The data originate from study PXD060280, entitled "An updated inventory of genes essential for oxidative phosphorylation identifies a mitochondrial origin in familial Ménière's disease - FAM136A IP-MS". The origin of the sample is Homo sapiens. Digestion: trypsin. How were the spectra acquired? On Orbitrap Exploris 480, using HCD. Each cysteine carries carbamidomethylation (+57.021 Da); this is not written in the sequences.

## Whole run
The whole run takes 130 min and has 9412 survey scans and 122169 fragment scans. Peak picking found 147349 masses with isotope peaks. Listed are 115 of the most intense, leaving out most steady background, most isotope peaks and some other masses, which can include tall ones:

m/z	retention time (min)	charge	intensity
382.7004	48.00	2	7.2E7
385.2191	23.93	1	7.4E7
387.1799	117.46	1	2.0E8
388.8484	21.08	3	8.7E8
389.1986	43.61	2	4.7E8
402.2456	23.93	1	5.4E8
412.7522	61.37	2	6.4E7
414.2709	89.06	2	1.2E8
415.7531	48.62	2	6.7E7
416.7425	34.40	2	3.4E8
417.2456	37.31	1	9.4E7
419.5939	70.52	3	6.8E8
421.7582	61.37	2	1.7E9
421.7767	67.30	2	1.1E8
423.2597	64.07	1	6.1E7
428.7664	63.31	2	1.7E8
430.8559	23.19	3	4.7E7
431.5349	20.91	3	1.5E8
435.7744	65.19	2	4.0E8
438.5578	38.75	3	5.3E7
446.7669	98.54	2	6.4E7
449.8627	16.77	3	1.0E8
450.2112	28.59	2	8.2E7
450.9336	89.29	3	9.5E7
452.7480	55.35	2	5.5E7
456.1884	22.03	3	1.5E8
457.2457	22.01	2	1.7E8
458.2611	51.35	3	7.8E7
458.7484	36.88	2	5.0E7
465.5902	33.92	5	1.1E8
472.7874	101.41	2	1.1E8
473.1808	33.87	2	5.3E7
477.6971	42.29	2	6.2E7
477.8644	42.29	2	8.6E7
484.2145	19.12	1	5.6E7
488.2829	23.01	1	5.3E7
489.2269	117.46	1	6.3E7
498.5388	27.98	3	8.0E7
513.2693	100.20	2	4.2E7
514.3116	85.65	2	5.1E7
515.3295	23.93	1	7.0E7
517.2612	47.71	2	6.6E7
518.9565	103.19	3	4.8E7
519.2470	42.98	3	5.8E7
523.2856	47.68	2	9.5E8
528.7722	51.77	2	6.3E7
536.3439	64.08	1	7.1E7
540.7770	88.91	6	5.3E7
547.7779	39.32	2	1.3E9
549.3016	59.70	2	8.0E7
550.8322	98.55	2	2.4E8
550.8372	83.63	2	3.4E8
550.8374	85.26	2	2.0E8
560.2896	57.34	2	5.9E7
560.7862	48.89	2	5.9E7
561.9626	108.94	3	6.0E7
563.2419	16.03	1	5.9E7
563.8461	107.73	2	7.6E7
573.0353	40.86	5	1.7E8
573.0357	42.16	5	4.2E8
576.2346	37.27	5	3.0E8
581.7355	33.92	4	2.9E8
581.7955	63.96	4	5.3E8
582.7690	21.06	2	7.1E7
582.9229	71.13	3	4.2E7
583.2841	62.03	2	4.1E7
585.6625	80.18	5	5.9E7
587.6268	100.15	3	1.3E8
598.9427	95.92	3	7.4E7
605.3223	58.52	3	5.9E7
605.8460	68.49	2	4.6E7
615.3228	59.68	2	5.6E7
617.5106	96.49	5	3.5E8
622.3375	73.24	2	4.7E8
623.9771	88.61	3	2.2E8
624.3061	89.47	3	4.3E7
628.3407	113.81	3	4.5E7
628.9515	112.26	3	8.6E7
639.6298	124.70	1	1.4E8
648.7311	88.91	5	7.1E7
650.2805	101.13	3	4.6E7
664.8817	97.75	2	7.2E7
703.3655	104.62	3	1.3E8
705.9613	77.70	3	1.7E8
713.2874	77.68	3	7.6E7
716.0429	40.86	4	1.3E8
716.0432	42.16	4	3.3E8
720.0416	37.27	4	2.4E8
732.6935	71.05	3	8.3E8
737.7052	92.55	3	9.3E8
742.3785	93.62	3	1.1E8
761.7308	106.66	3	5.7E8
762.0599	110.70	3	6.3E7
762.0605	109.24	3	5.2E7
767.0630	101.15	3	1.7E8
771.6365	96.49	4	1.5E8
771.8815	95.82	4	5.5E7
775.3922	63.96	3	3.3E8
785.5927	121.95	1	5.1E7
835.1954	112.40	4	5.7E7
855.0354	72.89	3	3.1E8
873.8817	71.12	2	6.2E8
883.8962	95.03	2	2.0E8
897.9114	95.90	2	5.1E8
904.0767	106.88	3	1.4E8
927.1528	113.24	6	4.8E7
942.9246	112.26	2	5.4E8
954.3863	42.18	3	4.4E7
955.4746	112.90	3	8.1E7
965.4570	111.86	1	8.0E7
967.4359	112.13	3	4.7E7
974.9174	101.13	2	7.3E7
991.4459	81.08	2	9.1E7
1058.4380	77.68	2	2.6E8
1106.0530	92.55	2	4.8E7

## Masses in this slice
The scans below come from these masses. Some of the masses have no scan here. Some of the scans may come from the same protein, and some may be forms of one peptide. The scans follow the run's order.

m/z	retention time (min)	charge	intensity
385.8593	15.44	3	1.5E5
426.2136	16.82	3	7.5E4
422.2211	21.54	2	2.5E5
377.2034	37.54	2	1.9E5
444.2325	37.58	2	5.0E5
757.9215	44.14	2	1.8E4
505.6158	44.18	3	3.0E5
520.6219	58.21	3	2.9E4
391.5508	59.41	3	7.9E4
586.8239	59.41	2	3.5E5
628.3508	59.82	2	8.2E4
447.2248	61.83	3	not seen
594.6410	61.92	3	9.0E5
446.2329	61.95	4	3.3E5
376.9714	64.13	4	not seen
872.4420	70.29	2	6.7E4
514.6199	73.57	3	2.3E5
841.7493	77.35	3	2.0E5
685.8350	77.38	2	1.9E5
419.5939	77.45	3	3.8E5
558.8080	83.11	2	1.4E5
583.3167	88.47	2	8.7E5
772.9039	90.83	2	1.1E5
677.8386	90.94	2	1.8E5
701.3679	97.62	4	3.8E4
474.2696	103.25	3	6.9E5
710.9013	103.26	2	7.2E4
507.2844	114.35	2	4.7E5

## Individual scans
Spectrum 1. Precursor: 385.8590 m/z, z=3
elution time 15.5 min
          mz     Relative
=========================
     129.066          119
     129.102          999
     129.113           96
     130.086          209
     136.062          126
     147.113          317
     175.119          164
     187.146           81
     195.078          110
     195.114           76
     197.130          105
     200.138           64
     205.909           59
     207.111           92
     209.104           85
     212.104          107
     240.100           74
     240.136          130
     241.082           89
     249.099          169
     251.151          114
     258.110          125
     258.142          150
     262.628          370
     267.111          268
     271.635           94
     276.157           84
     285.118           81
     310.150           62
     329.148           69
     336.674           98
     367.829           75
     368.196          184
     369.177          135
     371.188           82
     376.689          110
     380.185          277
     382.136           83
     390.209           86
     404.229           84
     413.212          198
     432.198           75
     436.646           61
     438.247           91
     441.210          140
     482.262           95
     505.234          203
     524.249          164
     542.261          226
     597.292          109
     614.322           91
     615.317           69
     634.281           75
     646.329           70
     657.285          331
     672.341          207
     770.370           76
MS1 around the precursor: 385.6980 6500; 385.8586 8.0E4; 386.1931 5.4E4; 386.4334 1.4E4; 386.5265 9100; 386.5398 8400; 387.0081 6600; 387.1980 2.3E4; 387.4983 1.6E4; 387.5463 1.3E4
Match: KQELDEHEK (0.99)
Source protein: Structural maintenance of chromosomes flexible hinge domain-containing protein 1 (SMCHD1, A6NHR9)
Annotation:
129.102 → y1-18
130.086 → y1-17
147.113 → y1
207.111 → y3^2
240.100 → internal QE-18
240.136 → b2-17
249.099 → internal EH-18
258.110 → internal QE
258.142 → y2-18
262.628 → y4-18^2
267.111 → internal EH
271.635 → y4^2
276.157 → y2
329.148 → y5^2
368.196 → b3-18
369.177 → b3-17
376.689 → y6-18^2
380.185 → prec-17^3
382.136 → internal DEH
413.212 → y3
432.198 → b7-17^2
441.210 → y7-18^2
482.262 → b4-17
505.234 → b8^2
524.249 → y4-18
542.261 → y4
597.292 → b5-17
614.322 → b5
657.285 → y5
770.370 → y6

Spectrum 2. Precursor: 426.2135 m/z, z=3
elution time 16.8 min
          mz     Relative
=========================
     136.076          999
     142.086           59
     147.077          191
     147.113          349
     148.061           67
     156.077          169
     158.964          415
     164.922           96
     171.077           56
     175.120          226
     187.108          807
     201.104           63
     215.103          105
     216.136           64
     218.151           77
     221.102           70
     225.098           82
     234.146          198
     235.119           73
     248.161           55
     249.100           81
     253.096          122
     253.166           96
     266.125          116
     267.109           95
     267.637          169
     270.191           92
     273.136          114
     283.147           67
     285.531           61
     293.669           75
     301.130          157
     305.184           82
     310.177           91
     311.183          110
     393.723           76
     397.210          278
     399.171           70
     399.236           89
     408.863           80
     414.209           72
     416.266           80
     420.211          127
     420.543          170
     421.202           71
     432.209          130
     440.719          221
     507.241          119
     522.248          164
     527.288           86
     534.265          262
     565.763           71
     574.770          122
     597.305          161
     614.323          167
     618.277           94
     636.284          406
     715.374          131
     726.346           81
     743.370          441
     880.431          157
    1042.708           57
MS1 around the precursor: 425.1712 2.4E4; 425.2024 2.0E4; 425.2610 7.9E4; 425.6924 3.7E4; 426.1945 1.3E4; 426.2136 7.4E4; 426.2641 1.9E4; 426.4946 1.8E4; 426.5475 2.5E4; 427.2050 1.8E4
Match: LREQSEHYSK (0.99)
Source protein: Serine/threonine-protein kinase MRCK alpha (CDC42BPA, Q5VT25)
Annotation:
136.076 → imm. Y
147.113 → y1
216.136 → y2-18
234.146 → y2
249.100 → internal EH-18
253.166 → b2-17
267.109 → internal EH
267.637 → y4^2
270.191 → b2
273.136 → internal HY-28
301.130 → internal HY
397.210 → y3
399.236 → b3
414.209 → internal REQ
420.211 → prec-18^3
420.543 → prec-17^3
432.209 → b7-17^2
440.719 → b7^2
522.248 → b8^2
527.288 → b4
534.265 → y4
565.763 → b9^2
597.305 → b5-17
614.323 → b5
715.374 → a6
726.346 → b6-17
743.370 → b6
880.431 → b7

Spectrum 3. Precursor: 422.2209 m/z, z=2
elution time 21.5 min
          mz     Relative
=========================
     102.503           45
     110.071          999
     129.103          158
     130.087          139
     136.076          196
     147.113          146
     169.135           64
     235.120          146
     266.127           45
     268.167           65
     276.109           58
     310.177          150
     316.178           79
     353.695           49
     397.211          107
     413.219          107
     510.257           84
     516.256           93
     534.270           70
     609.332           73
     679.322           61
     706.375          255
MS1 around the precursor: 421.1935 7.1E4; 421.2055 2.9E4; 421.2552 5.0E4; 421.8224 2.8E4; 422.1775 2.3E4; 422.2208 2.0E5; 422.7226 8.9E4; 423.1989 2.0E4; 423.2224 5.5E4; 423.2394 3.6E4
Match: HPVAEYK (0.99)
Source protein: Procollagen galactosyltransferase 2 (COLGALT2, Q8IYK4)
Annotation:
110.071 → imm. H
129.103 → y1-18
130.087 → y1-17
136.076 → imm. Y
147.113 → y1
235.120 → b2
268.167 → internal PVA
310.177 → y2
316.178 → b3-18
353.695 → y6^2
397.211 → internal PVAE
413.219 → prec-18^2
510.257 → y4
516.256 → b5-18
534.270 → b5
609.332 → y5
679.322 → b6-18
706.375 → y6

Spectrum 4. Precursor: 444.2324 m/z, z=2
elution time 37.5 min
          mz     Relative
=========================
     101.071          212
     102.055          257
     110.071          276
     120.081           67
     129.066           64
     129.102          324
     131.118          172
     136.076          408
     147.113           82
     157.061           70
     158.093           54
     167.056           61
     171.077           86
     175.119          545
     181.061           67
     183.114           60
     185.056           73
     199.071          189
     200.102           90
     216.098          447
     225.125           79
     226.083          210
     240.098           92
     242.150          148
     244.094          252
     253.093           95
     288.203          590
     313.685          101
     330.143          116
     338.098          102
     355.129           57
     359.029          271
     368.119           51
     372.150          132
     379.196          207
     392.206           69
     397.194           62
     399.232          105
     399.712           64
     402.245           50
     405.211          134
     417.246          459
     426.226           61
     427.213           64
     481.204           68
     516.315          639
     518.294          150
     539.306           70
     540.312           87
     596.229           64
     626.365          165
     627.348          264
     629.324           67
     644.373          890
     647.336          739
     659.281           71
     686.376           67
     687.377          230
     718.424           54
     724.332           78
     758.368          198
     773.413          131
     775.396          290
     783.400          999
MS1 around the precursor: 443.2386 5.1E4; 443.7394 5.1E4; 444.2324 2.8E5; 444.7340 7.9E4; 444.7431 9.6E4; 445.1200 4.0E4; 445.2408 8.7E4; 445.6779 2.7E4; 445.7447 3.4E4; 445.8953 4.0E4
Match: NEQVEIR (0.95)
Source protein: Complement C3 (C3, Q2UVX4, Bos taurus), a common contaminant
Annotation:
101.071 → imm. Q
102.055 → imm. E
158.093 → y1-17
175.119 → y1
216.098 → a2
226.083 → b2-18
244.094 → b2
288.203 → y2
313.685 → y5-18^2
355.129 → b3-17
372.150 → b3
399.232 → y3-18
417.246 → y3
516.315 → y4
626.365 → y5-18
627.348 → y5-17
644.373 → y5
773.413 → y6

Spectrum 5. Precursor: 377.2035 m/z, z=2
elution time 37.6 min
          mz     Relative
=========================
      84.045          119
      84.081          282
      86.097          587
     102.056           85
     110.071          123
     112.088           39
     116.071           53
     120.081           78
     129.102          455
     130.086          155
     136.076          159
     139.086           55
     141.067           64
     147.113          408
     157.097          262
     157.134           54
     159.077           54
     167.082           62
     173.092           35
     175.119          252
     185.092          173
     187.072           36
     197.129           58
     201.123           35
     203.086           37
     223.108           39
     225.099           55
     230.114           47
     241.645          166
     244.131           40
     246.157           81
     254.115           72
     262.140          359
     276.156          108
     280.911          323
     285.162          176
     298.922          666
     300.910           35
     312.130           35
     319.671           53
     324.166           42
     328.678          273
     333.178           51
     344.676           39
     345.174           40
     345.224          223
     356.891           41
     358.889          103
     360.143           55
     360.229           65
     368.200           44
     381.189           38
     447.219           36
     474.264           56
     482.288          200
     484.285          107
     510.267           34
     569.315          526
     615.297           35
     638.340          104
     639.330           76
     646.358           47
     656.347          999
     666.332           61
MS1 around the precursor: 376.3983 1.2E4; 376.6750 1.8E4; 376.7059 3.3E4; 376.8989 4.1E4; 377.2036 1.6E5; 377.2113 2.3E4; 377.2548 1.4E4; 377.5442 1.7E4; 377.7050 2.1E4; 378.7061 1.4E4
Match: PSSHVAR (0.99)
Source protein: Structural maintenance of chromosomes flexible hinge domain-containing protein 1 (SMCHD1, A6NHR9)
Annotation:
110.071 → imm. H
112.088 → imm. R-17
157.097 → a2
167.082 → b2-18
175.119 → y1
185.092 → b2
225.099 → internal SH
241.645 → y4^2
244.131 → a3
246.157 → y2
254.115 → b3-18
276.156 → y5-18^2
285.162 → y5^2
312.130 → internal SSH
319.671 → y6-18^2
324.166 → internal SHV
328.678 → y6^2
345.224 → y3
368.200 → prec-18^2
482.288 → y4
569.315 → y5
638.340 → y6-18
656.347 → y6

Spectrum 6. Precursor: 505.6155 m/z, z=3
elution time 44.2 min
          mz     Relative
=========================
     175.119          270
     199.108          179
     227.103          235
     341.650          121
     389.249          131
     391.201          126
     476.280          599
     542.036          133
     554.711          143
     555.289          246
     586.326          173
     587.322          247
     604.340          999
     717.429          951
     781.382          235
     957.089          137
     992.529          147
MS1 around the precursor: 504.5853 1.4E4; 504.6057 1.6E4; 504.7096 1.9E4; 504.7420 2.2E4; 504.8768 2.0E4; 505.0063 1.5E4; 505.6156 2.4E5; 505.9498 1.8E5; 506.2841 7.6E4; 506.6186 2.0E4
Match: ARKTN(deam)PEIQSTLR (0.85) / other (0.15)
Source protein: Caspase-14 (CASP14, P31944)
Annotation:
175.119 → y1
199.108 → internal PE-28
227.103 → internal PE
389.249 → y3
391.201 → b7-17^2
476.280 → y4
555.289 → b5-17
586.326 → y5-18
587.322 → y5-17
604.340 → y5
717.429 → y6
781.382 → b7-17

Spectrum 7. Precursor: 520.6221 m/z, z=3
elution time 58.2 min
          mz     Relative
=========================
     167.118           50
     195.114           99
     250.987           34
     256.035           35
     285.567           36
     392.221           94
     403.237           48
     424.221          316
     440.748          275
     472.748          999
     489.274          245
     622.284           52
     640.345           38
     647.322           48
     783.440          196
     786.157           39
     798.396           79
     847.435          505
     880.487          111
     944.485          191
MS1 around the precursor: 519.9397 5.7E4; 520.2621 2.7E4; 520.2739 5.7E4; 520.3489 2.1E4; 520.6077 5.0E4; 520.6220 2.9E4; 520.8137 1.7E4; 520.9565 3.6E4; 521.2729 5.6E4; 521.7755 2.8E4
Match: unidentified

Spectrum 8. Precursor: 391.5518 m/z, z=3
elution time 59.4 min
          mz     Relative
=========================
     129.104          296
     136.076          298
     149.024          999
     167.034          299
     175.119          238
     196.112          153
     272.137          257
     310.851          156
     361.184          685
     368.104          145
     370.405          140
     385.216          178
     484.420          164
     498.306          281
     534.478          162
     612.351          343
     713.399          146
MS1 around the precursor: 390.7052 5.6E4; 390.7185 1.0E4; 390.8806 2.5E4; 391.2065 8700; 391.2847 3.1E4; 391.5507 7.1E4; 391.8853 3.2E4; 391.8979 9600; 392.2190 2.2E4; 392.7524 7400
Match: RDILNTVADR (0.99)
Source protein: Protein odr-4 homolog (ODR4, Q5SWX8)
Annotation:
175.119 → y1
272.137 → b2
361.184 → y3
498.306 → b4
612.351 → b5
713.399 → b6

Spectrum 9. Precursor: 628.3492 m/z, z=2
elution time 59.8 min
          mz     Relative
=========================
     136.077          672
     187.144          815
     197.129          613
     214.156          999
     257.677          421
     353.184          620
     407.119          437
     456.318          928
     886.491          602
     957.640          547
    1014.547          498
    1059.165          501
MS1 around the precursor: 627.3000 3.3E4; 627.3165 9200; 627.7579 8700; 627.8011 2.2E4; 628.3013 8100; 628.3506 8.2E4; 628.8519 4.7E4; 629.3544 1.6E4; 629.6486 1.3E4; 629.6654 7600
Match: QLQAETEPIVK (0.90)
Source protein: Eukaryotic translation initiation factor 3 subunit E (EIF3E, P60228)
Annotation:
214.156 → a2
353.184 → b3-17
456.318 → y4
886.491 → y8
1014.547 → y9

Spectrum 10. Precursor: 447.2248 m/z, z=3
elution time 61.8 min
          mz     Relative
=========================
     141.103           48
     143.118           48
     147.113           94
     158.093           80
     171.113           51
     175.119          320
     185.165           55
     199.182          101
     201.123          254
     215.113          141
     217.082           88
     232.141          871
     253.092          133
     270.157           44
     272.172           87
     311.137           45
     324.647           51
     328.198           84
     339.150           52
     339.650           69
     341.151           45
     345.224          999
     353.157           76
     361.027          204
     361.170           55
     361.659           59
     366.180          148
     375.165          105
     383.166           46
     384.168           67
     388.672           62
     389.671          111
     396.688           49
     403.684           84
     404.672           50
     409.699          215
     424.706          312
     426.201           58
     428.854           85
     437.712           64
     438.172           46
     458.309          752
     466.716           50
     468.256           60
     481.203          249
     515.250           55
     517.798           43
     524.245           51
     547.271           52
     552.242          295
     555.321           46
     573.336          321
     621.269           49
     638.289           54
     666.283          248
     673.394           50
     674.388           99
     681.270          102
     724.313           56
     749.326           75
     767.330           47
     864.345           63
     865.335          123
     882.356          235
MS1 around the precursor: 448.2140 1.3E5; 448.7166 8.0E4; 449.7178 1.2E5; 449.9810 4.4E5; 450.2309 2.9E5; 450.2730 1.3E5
Match: DLHDANTDLIGR (0.99)
Source protein: Monocarboxylate transporter 1 (SLC16A1, P53985)
Annotation:
143.118 → internal IG-28
158.093 → y1-17
171.113 → internal IG
175.119 → y1
201.123 → a2
215.113 → y2-17
217.082 → internal TD
232.141 → y2
253.092 → internal HD
328.198 → y3-17
345.224 → y3
366.180 → b3
375.165 → b7-18^2
384.168 → b7^2
438.172 → internal HDAN
458.309 → y4
481.203 → b4
524.245 → a5
547.271 → y10-18^2
552.242 → b5
555.321 → y5-18
573.336 → y5
638.289 → a6
666.283 → b6
674.388 → y6
749.326 → b7-18
767.330 → b7
864.345 → b8-18
865.335 → b8-17
882.356 → b8

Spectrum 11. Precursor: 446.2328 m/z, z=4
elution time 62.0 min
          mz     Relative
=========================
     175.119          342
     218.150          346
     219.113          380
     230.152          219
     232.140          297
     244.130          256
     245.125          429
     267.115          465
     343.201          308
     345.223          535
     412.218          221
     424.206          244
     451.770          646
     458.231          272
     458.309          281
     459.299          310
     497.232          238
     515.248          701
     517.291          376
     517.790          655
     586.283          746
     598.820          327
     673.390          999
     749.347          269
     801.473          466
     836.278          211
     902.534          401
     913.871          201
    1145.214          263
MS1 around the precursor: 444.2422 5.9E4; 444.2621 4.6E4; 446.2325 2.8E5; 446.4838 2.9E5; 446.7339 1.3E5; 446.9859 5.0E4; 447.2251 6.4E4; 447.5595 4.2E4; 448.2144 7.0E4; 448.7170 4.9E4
Match: KDVDGAYMTKVDLQAK (0.99)
Source protein: Keratin, type II cytoskeletal 1 (KRT1, P04264) (or a close relative)
Annotation:
218.150 → y2
230.152 → y4^2
244.130 → b2
343.201 → b3
451.770 → y8^2
458.231 → b4
459.299 → y4
497.232 → b5-18
515.248 → b5
517.291 → y9^2
586.283 → b6
598.820 → y10^2
673.390 → y6
749.347 → b7
801.473 → y7
902.534 → y8

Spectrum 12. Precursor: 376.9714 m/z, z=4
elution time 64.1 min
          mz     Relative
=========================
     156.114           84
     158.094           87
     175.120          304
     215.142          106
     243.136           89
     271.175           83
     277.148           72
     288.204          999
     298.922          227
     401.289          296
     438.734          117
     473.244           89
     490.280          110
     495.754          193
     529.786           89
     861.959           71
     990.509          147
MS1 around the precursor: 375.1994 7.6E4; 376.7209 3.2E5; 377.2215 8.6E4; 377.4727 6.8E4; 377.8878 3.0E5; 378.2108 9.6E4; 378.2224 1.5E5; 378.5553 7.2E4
Match: IEKHPEAANLLLR isolated at M+1 (0.99)
Source protein: Transcription termination factor 3, mitochondrial (MTERF3, Q96E29)
Annotation:
158.094 → y1-17
175.120 → y1
215.142 → a2
243.136 → b2
271.175 → y2-17
288.204 → y2
401.289 → y3
438.734 → b8^2
490.280 → b4-18
495.754 → b9^2
990.509 → b9

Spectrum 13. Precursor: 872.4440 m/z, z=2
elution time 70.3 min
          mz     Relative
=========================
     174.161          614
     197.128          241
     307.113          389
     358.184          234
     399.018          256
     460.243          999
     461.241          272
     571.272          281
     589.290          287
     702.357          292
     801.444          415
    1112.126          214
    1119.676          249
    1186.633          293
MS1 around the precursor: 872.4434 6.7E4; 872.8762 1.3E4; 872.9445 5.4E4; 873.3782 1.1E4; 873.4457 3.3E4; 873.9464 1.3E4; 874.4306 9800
Match: ELNNSTNGIVIEPSEK (0.90)
Source protein: BTB/POZ domain-containing protein KCTD2 (KCTD2, Q14681)
Annotation:
460.243 → y4
571.272 → y5-18
589.290 → y5
702.357 → y6
801.444 → y7
1186.633 → y11

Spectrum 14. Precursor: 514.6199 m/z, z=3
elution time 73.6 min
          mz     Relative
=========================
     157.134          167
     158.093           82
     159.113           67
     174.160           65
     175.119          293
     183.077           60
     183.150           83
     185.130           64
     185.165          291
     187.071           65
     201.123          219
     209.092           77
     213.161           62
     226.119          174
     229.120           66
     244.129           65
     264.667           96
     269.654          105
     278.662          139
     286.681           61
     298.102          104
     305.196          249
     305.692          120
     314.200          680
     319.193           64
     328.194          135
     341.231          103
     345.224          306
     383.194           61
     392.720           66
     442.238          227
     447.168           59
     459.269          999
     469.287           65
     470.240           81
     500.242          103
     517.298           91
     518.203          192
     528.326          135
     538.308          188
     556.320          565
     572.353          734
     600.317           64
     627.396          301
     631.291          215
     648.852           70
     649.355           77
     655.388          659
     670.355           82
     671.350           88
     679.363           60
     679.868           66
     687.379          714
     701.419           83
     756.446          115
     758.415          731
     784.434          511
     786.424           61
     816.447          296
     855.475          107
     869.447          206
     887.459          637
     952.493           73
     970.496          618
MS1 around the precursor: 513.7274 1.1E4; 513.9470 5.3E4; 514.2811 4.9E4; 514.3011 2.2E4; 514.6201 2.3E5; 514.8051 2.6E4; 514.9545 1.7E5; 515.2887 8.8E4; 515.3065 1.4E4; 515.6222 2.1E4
Match: ALRQSVEADINGLR (0.99)
Source protein: Keratin, type I cytoskeletal 10 (KRT10, P13645) (or a close relative)
Annotation:
157.134 → a2
158.093 → y1-17
175.119 → y1
185.130 → b2
187.071 → internal AD
201.123 → internal VE-28
229.120 → internal VE
269.654 → b5-18^2
278.662 → b5^2
286.681 → y5^2
319.193 → b6-18^2
328.194 → b6^2
341.231 → b3
345.224 → y3
392.720 → b7^2
442.238 → y4-17
459.269 → y4
469.287 → b4
528.326 → a5
538.308 → b5-18
556.320 → b5
572.353 → y5
627.396 → a6
655.388 → b6
670.355 → y6-17
679.363 → y12^2
679.868 → y12^2 iso1
687.379 → y6
758.415 → y7
784.434 → b7
855.475 → b8
869.447 → y8-18
887.459 → y8
952.493 → b9-18
970.496 → b9

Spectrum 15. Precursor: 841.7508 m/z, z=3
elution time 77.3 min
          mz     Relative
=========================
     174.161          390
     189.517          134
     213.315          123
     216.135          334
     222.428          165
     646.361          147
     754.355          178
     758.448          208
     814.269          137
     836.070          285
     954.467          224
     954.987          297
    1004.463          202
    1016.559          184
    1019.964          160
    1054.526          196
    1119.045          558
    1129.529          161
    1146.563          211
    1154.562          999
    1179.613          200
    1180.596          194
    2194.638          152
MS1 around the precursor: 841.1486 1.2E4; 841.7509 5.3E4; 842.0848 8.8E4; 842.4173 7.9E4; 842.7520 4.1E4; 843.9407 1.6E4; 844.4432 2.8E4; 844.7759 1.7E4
Match: SKAEAESLYQSKYEELQITAGR, carrying a sodium ion in place of a proton (+21.982 Da) at an undetermined site (0.40) / other (0.60)
Source protein: Keratin, type II cytoskeletal 1 (KRT1, P04264) (or a close relative), if the peptide is right
Annotation:
216.135 → b2
754.355 → b13^2
758.448 → y7
836.070 → prec-17^3
1016.559 → y9
1054.526 → y18^2
1119.045 → y19^2
1129.529 → b10
1146.563 → b20^2
1154.562 → y20^2
1179.613 → y10

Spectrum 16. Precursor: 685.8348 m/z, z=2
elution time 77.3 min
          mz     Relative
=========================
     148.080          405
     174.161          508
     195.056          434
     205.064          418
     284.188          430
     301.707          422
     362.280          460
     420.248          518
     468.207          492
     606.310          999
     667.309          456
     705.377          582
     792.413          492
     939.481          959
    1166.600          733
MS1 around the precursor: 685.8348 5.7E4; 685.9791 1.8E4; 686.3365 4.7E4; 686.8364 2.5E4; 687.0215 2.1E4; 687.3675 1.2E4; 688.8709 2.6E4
Match: GM(ox)GGLFSVGETTAK (0.90)
Source protein: Mitochondrial inner membrane m-AAA protease component AFG3L2 (AFG3L2, Q9Y4W6)
Annotation:
205.064 → b2
420.248 → y4
606.310 → y6
705.377 → y7
792.413 → y8
939.481 → y9
1166.600 → y12

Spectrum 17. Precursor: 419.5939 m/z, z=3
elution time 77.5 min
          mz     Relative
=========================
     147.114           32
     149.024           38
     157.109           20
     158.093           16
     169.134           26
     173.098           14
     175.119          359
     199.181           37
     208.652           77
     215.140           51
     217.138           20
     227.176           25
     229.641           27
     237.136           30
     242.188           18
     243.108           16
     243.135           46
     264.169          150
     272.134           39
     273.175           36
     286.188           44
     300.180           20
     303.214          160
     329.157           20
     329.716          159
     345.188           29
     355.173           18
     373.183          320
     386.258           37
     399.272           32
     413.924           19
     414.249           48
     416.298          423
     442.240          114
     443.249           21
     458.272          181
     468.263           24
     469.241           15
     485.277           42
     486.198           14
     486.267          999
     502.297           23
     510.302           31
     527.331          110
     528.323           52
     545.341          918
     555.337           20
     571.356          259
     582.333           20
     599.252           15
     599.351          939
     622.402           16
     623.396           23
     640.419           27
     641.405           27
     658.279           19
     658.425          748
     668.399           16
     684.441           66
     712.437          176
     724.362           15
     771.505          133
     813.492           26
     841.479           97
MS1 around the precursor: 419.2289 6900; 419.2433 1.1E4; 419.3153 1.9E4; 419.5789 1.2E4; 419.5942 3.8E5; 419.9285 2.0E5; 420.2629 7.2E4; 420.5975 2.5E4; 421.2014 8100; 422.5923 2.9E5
Match: LKN(deam)ELLEIKR (0.70) / LKNELLEIKR isolated at M+1 (0.20) / other (0.10)
Deamidation and a 13C precursor both add about 1 Da.
Source protein: Synaptotagmin-like protein 4 (SYTL4, Q96C24)
Annotation, assuming the first:
157.109 → y1-18
158.093 → y1-17
175.119 → y1
199.181 → internal LL-28
208.652 → y3^2
215.140 → internal EL-28
227.176 → internal LL
242.188 → b2
243.135 → internal EL
264.169 → y4-18^2
273.175 → y4^2
286.188 → y2-17
303.214 → y2
329.716 → y5^2
386.258 → y6^2
399.272 → y3-17
416.298 → y3
527.331 → y4-18
545.341 → y4
640.419 → y5-18
641.405 → y5-17
658.425 → y5
771.505 → y6
841.479 → b7

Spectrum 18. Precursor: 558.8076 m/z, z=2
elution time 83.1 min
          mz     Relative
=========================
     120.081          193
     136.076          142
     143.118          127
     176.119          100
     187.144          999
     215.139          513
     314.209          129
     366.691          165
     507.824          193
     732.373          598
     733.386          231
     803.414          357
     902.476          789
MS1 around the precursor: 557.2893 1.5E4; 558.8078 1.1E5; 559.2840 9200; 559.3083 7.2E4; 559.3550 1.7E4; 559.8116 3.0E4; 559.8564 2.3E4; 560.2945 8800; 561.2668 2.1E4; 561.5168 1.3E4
Match: TIVAPMLESR (0.90)
Source protein: Procollagen galactosyltransferase 2 (COLGALT2, Q8IYK4)
Annotation:
187.144 → a2
215.139 → b2
314.209 → b3
366.691 → y6^2
732.373 → y6
803.414 → y7
902.476 → y8

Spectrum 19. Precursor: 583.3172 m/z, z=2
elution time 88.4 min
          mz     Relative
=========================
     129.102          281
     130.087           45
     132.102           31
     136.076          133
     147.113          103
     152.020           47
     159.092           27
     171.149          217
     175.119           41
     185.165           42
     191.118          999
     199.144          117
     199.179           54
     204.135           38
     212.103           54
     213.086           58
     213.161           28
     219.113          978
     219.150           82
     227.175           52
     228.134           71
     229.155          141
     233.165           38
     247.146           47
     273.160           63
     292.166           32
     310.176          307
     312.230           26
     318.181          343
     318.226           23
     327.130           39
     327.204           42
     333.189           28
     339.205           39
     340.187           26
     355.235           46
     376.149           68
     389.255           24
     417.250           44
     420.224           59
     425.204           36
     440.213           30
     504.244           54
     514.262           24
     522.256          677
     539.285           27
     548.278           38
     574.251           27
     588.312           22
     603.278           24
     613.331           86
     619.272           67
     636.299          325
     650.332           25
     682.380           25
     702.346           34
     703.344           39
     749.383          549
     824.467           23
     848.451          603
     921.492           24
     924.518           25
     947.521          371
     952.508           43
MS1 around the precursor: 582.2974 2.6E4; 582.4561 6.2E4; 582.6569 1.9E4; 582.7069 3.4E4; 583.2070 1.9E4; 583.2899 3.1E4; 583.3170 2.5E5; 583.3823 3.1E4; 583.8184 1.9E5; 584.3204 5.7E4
Match: AFVVLNPDYK (0.99)
Source protein: Acyl-coenzyme A synthetase ACSM3, mitochondrial (ACSM3, Q53FZ2)
Annotation:
129.102 → y1-18
130.087 → y1-17
136.076 → imm. Y
147.113 → y1
171.149 → internal VV-28
185.165 → internal VL-28
191.118 → a2
199.144 → internal VV
212.103 → internal NP
213.086 → internal PD
213.161 → internal VL
219.113 → b2
219.150 → internal FV-28
228.134 → internal LN
247.146 → internal FV
292.166 → y2-18
310.176 → y2
312.230 → internal VVL
318.181 → b3
327.130 → internal NPD
327.204 → internal VLN
376.149 → internal PDY
389.255 → a4
417.250 → b4
425.204 → y3
440.213 → internal LNPD
504.244 → y4-18
522.256 → y4
539.285 → y9-17^2
619.272 → y5-17
636.299 → y5
749.383 → y6
848.451 → y7
947.521 → y8

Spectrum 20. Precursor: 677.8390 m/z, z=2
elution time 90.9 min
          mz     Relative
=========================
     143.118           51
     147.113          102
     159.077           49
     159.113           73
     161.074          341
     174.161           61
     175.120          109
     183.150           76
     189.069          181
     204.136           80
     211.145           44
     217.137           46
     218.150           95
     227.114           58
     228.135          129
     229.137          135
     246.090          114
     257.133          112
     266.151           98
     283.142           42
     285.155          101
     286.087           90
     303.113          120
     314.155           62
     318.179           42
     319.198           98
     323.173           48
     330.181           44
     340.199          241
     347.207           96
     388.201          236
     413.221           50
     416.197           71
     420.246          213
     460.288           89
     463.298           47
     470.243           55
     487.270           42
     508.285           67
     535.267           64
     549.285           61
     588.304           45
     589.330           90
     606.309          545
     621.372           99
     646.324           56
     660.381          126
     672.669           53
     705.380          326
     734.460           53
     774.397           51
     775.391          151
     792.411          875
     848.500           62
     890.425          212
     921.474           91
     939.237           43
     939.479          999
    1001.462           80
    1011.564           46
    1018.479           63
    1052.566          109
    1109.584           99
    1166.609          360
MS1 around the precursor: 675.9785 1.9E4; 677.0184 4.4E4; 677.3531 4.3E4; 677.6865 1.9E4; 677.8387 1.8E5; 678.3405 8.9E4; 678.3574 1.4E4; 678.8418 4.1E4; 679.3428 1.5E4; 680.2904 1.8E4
Relative to scan 16, the neutral mass is about 15.99 Da lighter. Shared peaks include that scan's y4, y6, y7, y8, y9 and y12. Shifted by that mass: that scan's b2 to 189.069.
Match: GMGGLFSVGETTAK (0.99)
Source protein: Mitochondrial inner membrane m-AAA protease component AFG3L2 (AFG3L2, Q9Y4W6)
Annotation:
147.113 → y1
161.074 → a2
189.069 → b2
218.150 → y2
228.135 → internal GGL
246.090 → b3
303.113 → b4
318.179 → internal GLF
319.198 → y3
388.201 → a5
416.197 → b5
420.246 → y4
470.243 → y9^2
549.285 → y5
588.304 → y6-18
606.309 → y6
705.380 → y7
774.397 → y8-18
775.391 → y8-17
792.411 → y8
921.474 → y9-18
939.479 → y9
1052.566 → y10
1109.584 → y11
1166.609 → y12
Probable co-eluting peptide: SAIVHLINYQDDAELATR, charge 3, m/z 677.02; its peaks: b2 159.077, y1 175.120, y3 347.207, y4 460.288, b5 508.285, y5 589.330, b6 621.372, b7 734.460, b8 848.500, y8 890.425, b9 1011.564, y9 1018.479

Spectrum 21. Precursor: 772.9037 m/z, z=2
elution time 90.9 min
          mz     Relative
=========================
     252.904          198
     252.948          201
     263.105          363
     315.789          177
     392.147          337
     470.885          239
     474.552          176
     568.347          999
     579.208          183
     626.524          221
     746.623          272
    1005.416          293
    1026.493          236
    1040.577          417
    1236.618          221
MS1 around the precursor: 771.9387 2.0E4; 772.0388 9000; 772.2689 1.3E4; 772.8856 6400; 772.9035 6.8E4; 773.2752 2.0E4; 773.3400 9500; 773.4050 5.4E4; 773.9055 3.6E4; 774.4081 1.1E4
Match: FDELSASNLPPNLK (0.90)
Source protein: Large ribosomal subunit protein mL50 (MRPL50, Q8N5N7)
Annotation:
263.105 → b2
392.147 → b3
568.347 → y5
1040.577 → y10

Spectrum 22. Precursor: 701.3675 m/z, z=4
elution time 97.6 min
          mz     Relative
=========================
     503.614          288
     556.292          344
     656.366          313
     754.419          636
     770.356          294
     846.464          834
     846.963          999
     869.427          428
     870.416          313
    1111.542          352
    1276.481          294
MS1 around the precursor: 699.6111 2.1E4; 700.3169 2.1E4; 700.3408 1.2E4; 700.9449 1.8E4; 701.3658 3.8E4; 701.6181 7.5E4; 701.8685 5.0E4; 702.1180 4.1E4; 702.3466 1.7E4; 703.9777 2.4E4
Match: TRGYEYVLEPSPVSLPLDRPQETR (0.90)
Source protein: RCC1-like G exchanging factor-like protein (RCC1L, Q96I51)
Annotation:
556.292 → y9^2
656.366 → y11^2
754.419 → y13^2
770.356 → b6
846.464 → y15^2
846.963 → y15^2 iso1
869.427 → b7
1111.542 → b9

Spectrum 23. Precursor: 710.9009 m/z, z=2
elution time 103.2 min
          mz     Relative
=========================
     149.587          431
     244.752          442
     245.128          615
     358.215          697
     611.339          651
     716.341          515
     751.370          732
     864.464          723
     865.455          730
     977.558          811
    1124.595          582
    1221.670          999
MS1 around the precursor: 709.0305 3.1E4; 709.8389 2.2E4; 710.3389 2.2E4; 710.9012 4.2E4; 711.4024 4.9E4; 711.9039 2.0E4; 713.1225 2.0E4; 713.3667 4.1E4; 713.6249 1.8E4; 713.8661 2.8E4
Match: KAPFLLNFSVER (0.90)
Source protein: Transcription termination factor 3, mitochondrial (MTERF3, Q96E29)
Annotation:
245.128 → internal PF
358.215 → internal PFL
611.339 → y10^2
751.370 → y6
864.464 → y7
977.558 → y8
1124.595 → y9
1221.670 → y10

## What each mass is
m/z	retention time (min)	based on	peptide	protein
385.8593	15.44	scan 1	KQELDEHEK	SMCHD1
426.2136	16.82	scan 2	LREQSEHYSK	CDC42BPA
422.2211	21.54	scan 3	HPVAEYK	COLGALT2
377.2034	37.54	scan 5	PSSHVAR	SMCHD1
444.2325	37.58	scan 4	NEQVEIR	C3 of Bos taurus, a contaminant
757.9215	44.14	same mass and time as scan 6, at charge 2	ARKTN(deam)PEIQSTLR	CASP14
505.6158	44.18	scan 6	ARKTN(deam)PEIQSTLR	CASP14
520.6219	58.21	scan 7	unknown	-
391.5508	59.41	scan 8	RDILNTVADR	ODR4
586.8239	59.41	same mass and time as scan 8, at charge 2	RDILNTVADR	ODR4
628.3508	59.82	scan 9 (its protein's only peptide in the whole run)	QLQAETEPIVK	EIF3E (rests on one peptide)
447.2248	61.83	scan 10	DLHDANTDLIGR	SLC16A1
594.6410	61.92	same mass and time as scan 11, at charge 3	KDVDGAYMTKVDLQAK	KRT1 (or a close relative)
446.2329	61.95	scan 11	KDVDGAYMTKVDLQAK	KRT1 (or a close relative)
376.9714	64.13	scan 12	IEKHPEAANLLLR isolated at M+1	MTERF3
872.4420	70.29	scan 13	ELNNSTNGIVIEPSEK	KCTD2
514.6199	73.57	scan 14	ALRQSVEADINGLR	KRT10 (or a close relative)
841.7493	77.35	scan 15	SKAEAESLYQSKYEELQITAGR + a sodium ion in place of a proton (+21.982 Da) (site open) (only a guess)	KRT1 (or a close relative), if the peptide is right
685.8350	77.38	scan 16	GM(ox)GGLFSVGETTAK	AFG3L2
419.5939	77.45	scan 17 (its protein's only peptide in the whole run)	LKN(deam)ELLEIKR (uncertain)	SYTL4 (rests on one peptide)
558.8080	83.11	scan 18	TIVAPMLESR	COLGALT2
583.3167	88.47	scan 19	AFVVLNPDYK	ACSM3
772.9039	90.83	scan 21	FDELSASNLPPNLK	MRPL50
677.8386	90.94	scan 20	GMGGLFSVGETTAK	AFG3L2
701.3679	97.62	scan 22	TRGYEYVLEPSPVSLPLDRPQETR	RCC1L
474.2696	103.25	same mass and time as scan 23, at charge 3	KAPFLLNFSVER	MTERF3
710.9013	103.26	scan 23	KAPFLLNFSVER	MTERF3
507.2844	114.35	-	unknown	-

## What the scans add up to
- Scans 1 and 5: 2 peptides of Structural maintenance of chromosomes flexible hinge domain-containing protein 1 (SMCHD1, A6NHR9). These scans cover residues 1032-1038 and 1942-1950 of its 2005 residues.
- Scans 3 and 18: 2 peptides of Procollagen galactosyltransferase 2 (COLGALT2, Q8IYK4). These scans cover residues 187-196 and 533-539 of its 626 residues.
- Scans 12 and 23: 2 peptides of Transcription termination factor 3, mitochondrial (MTERF3, Q96E29). These scans cover residues 169-181 and 246-257 of its 417 residues.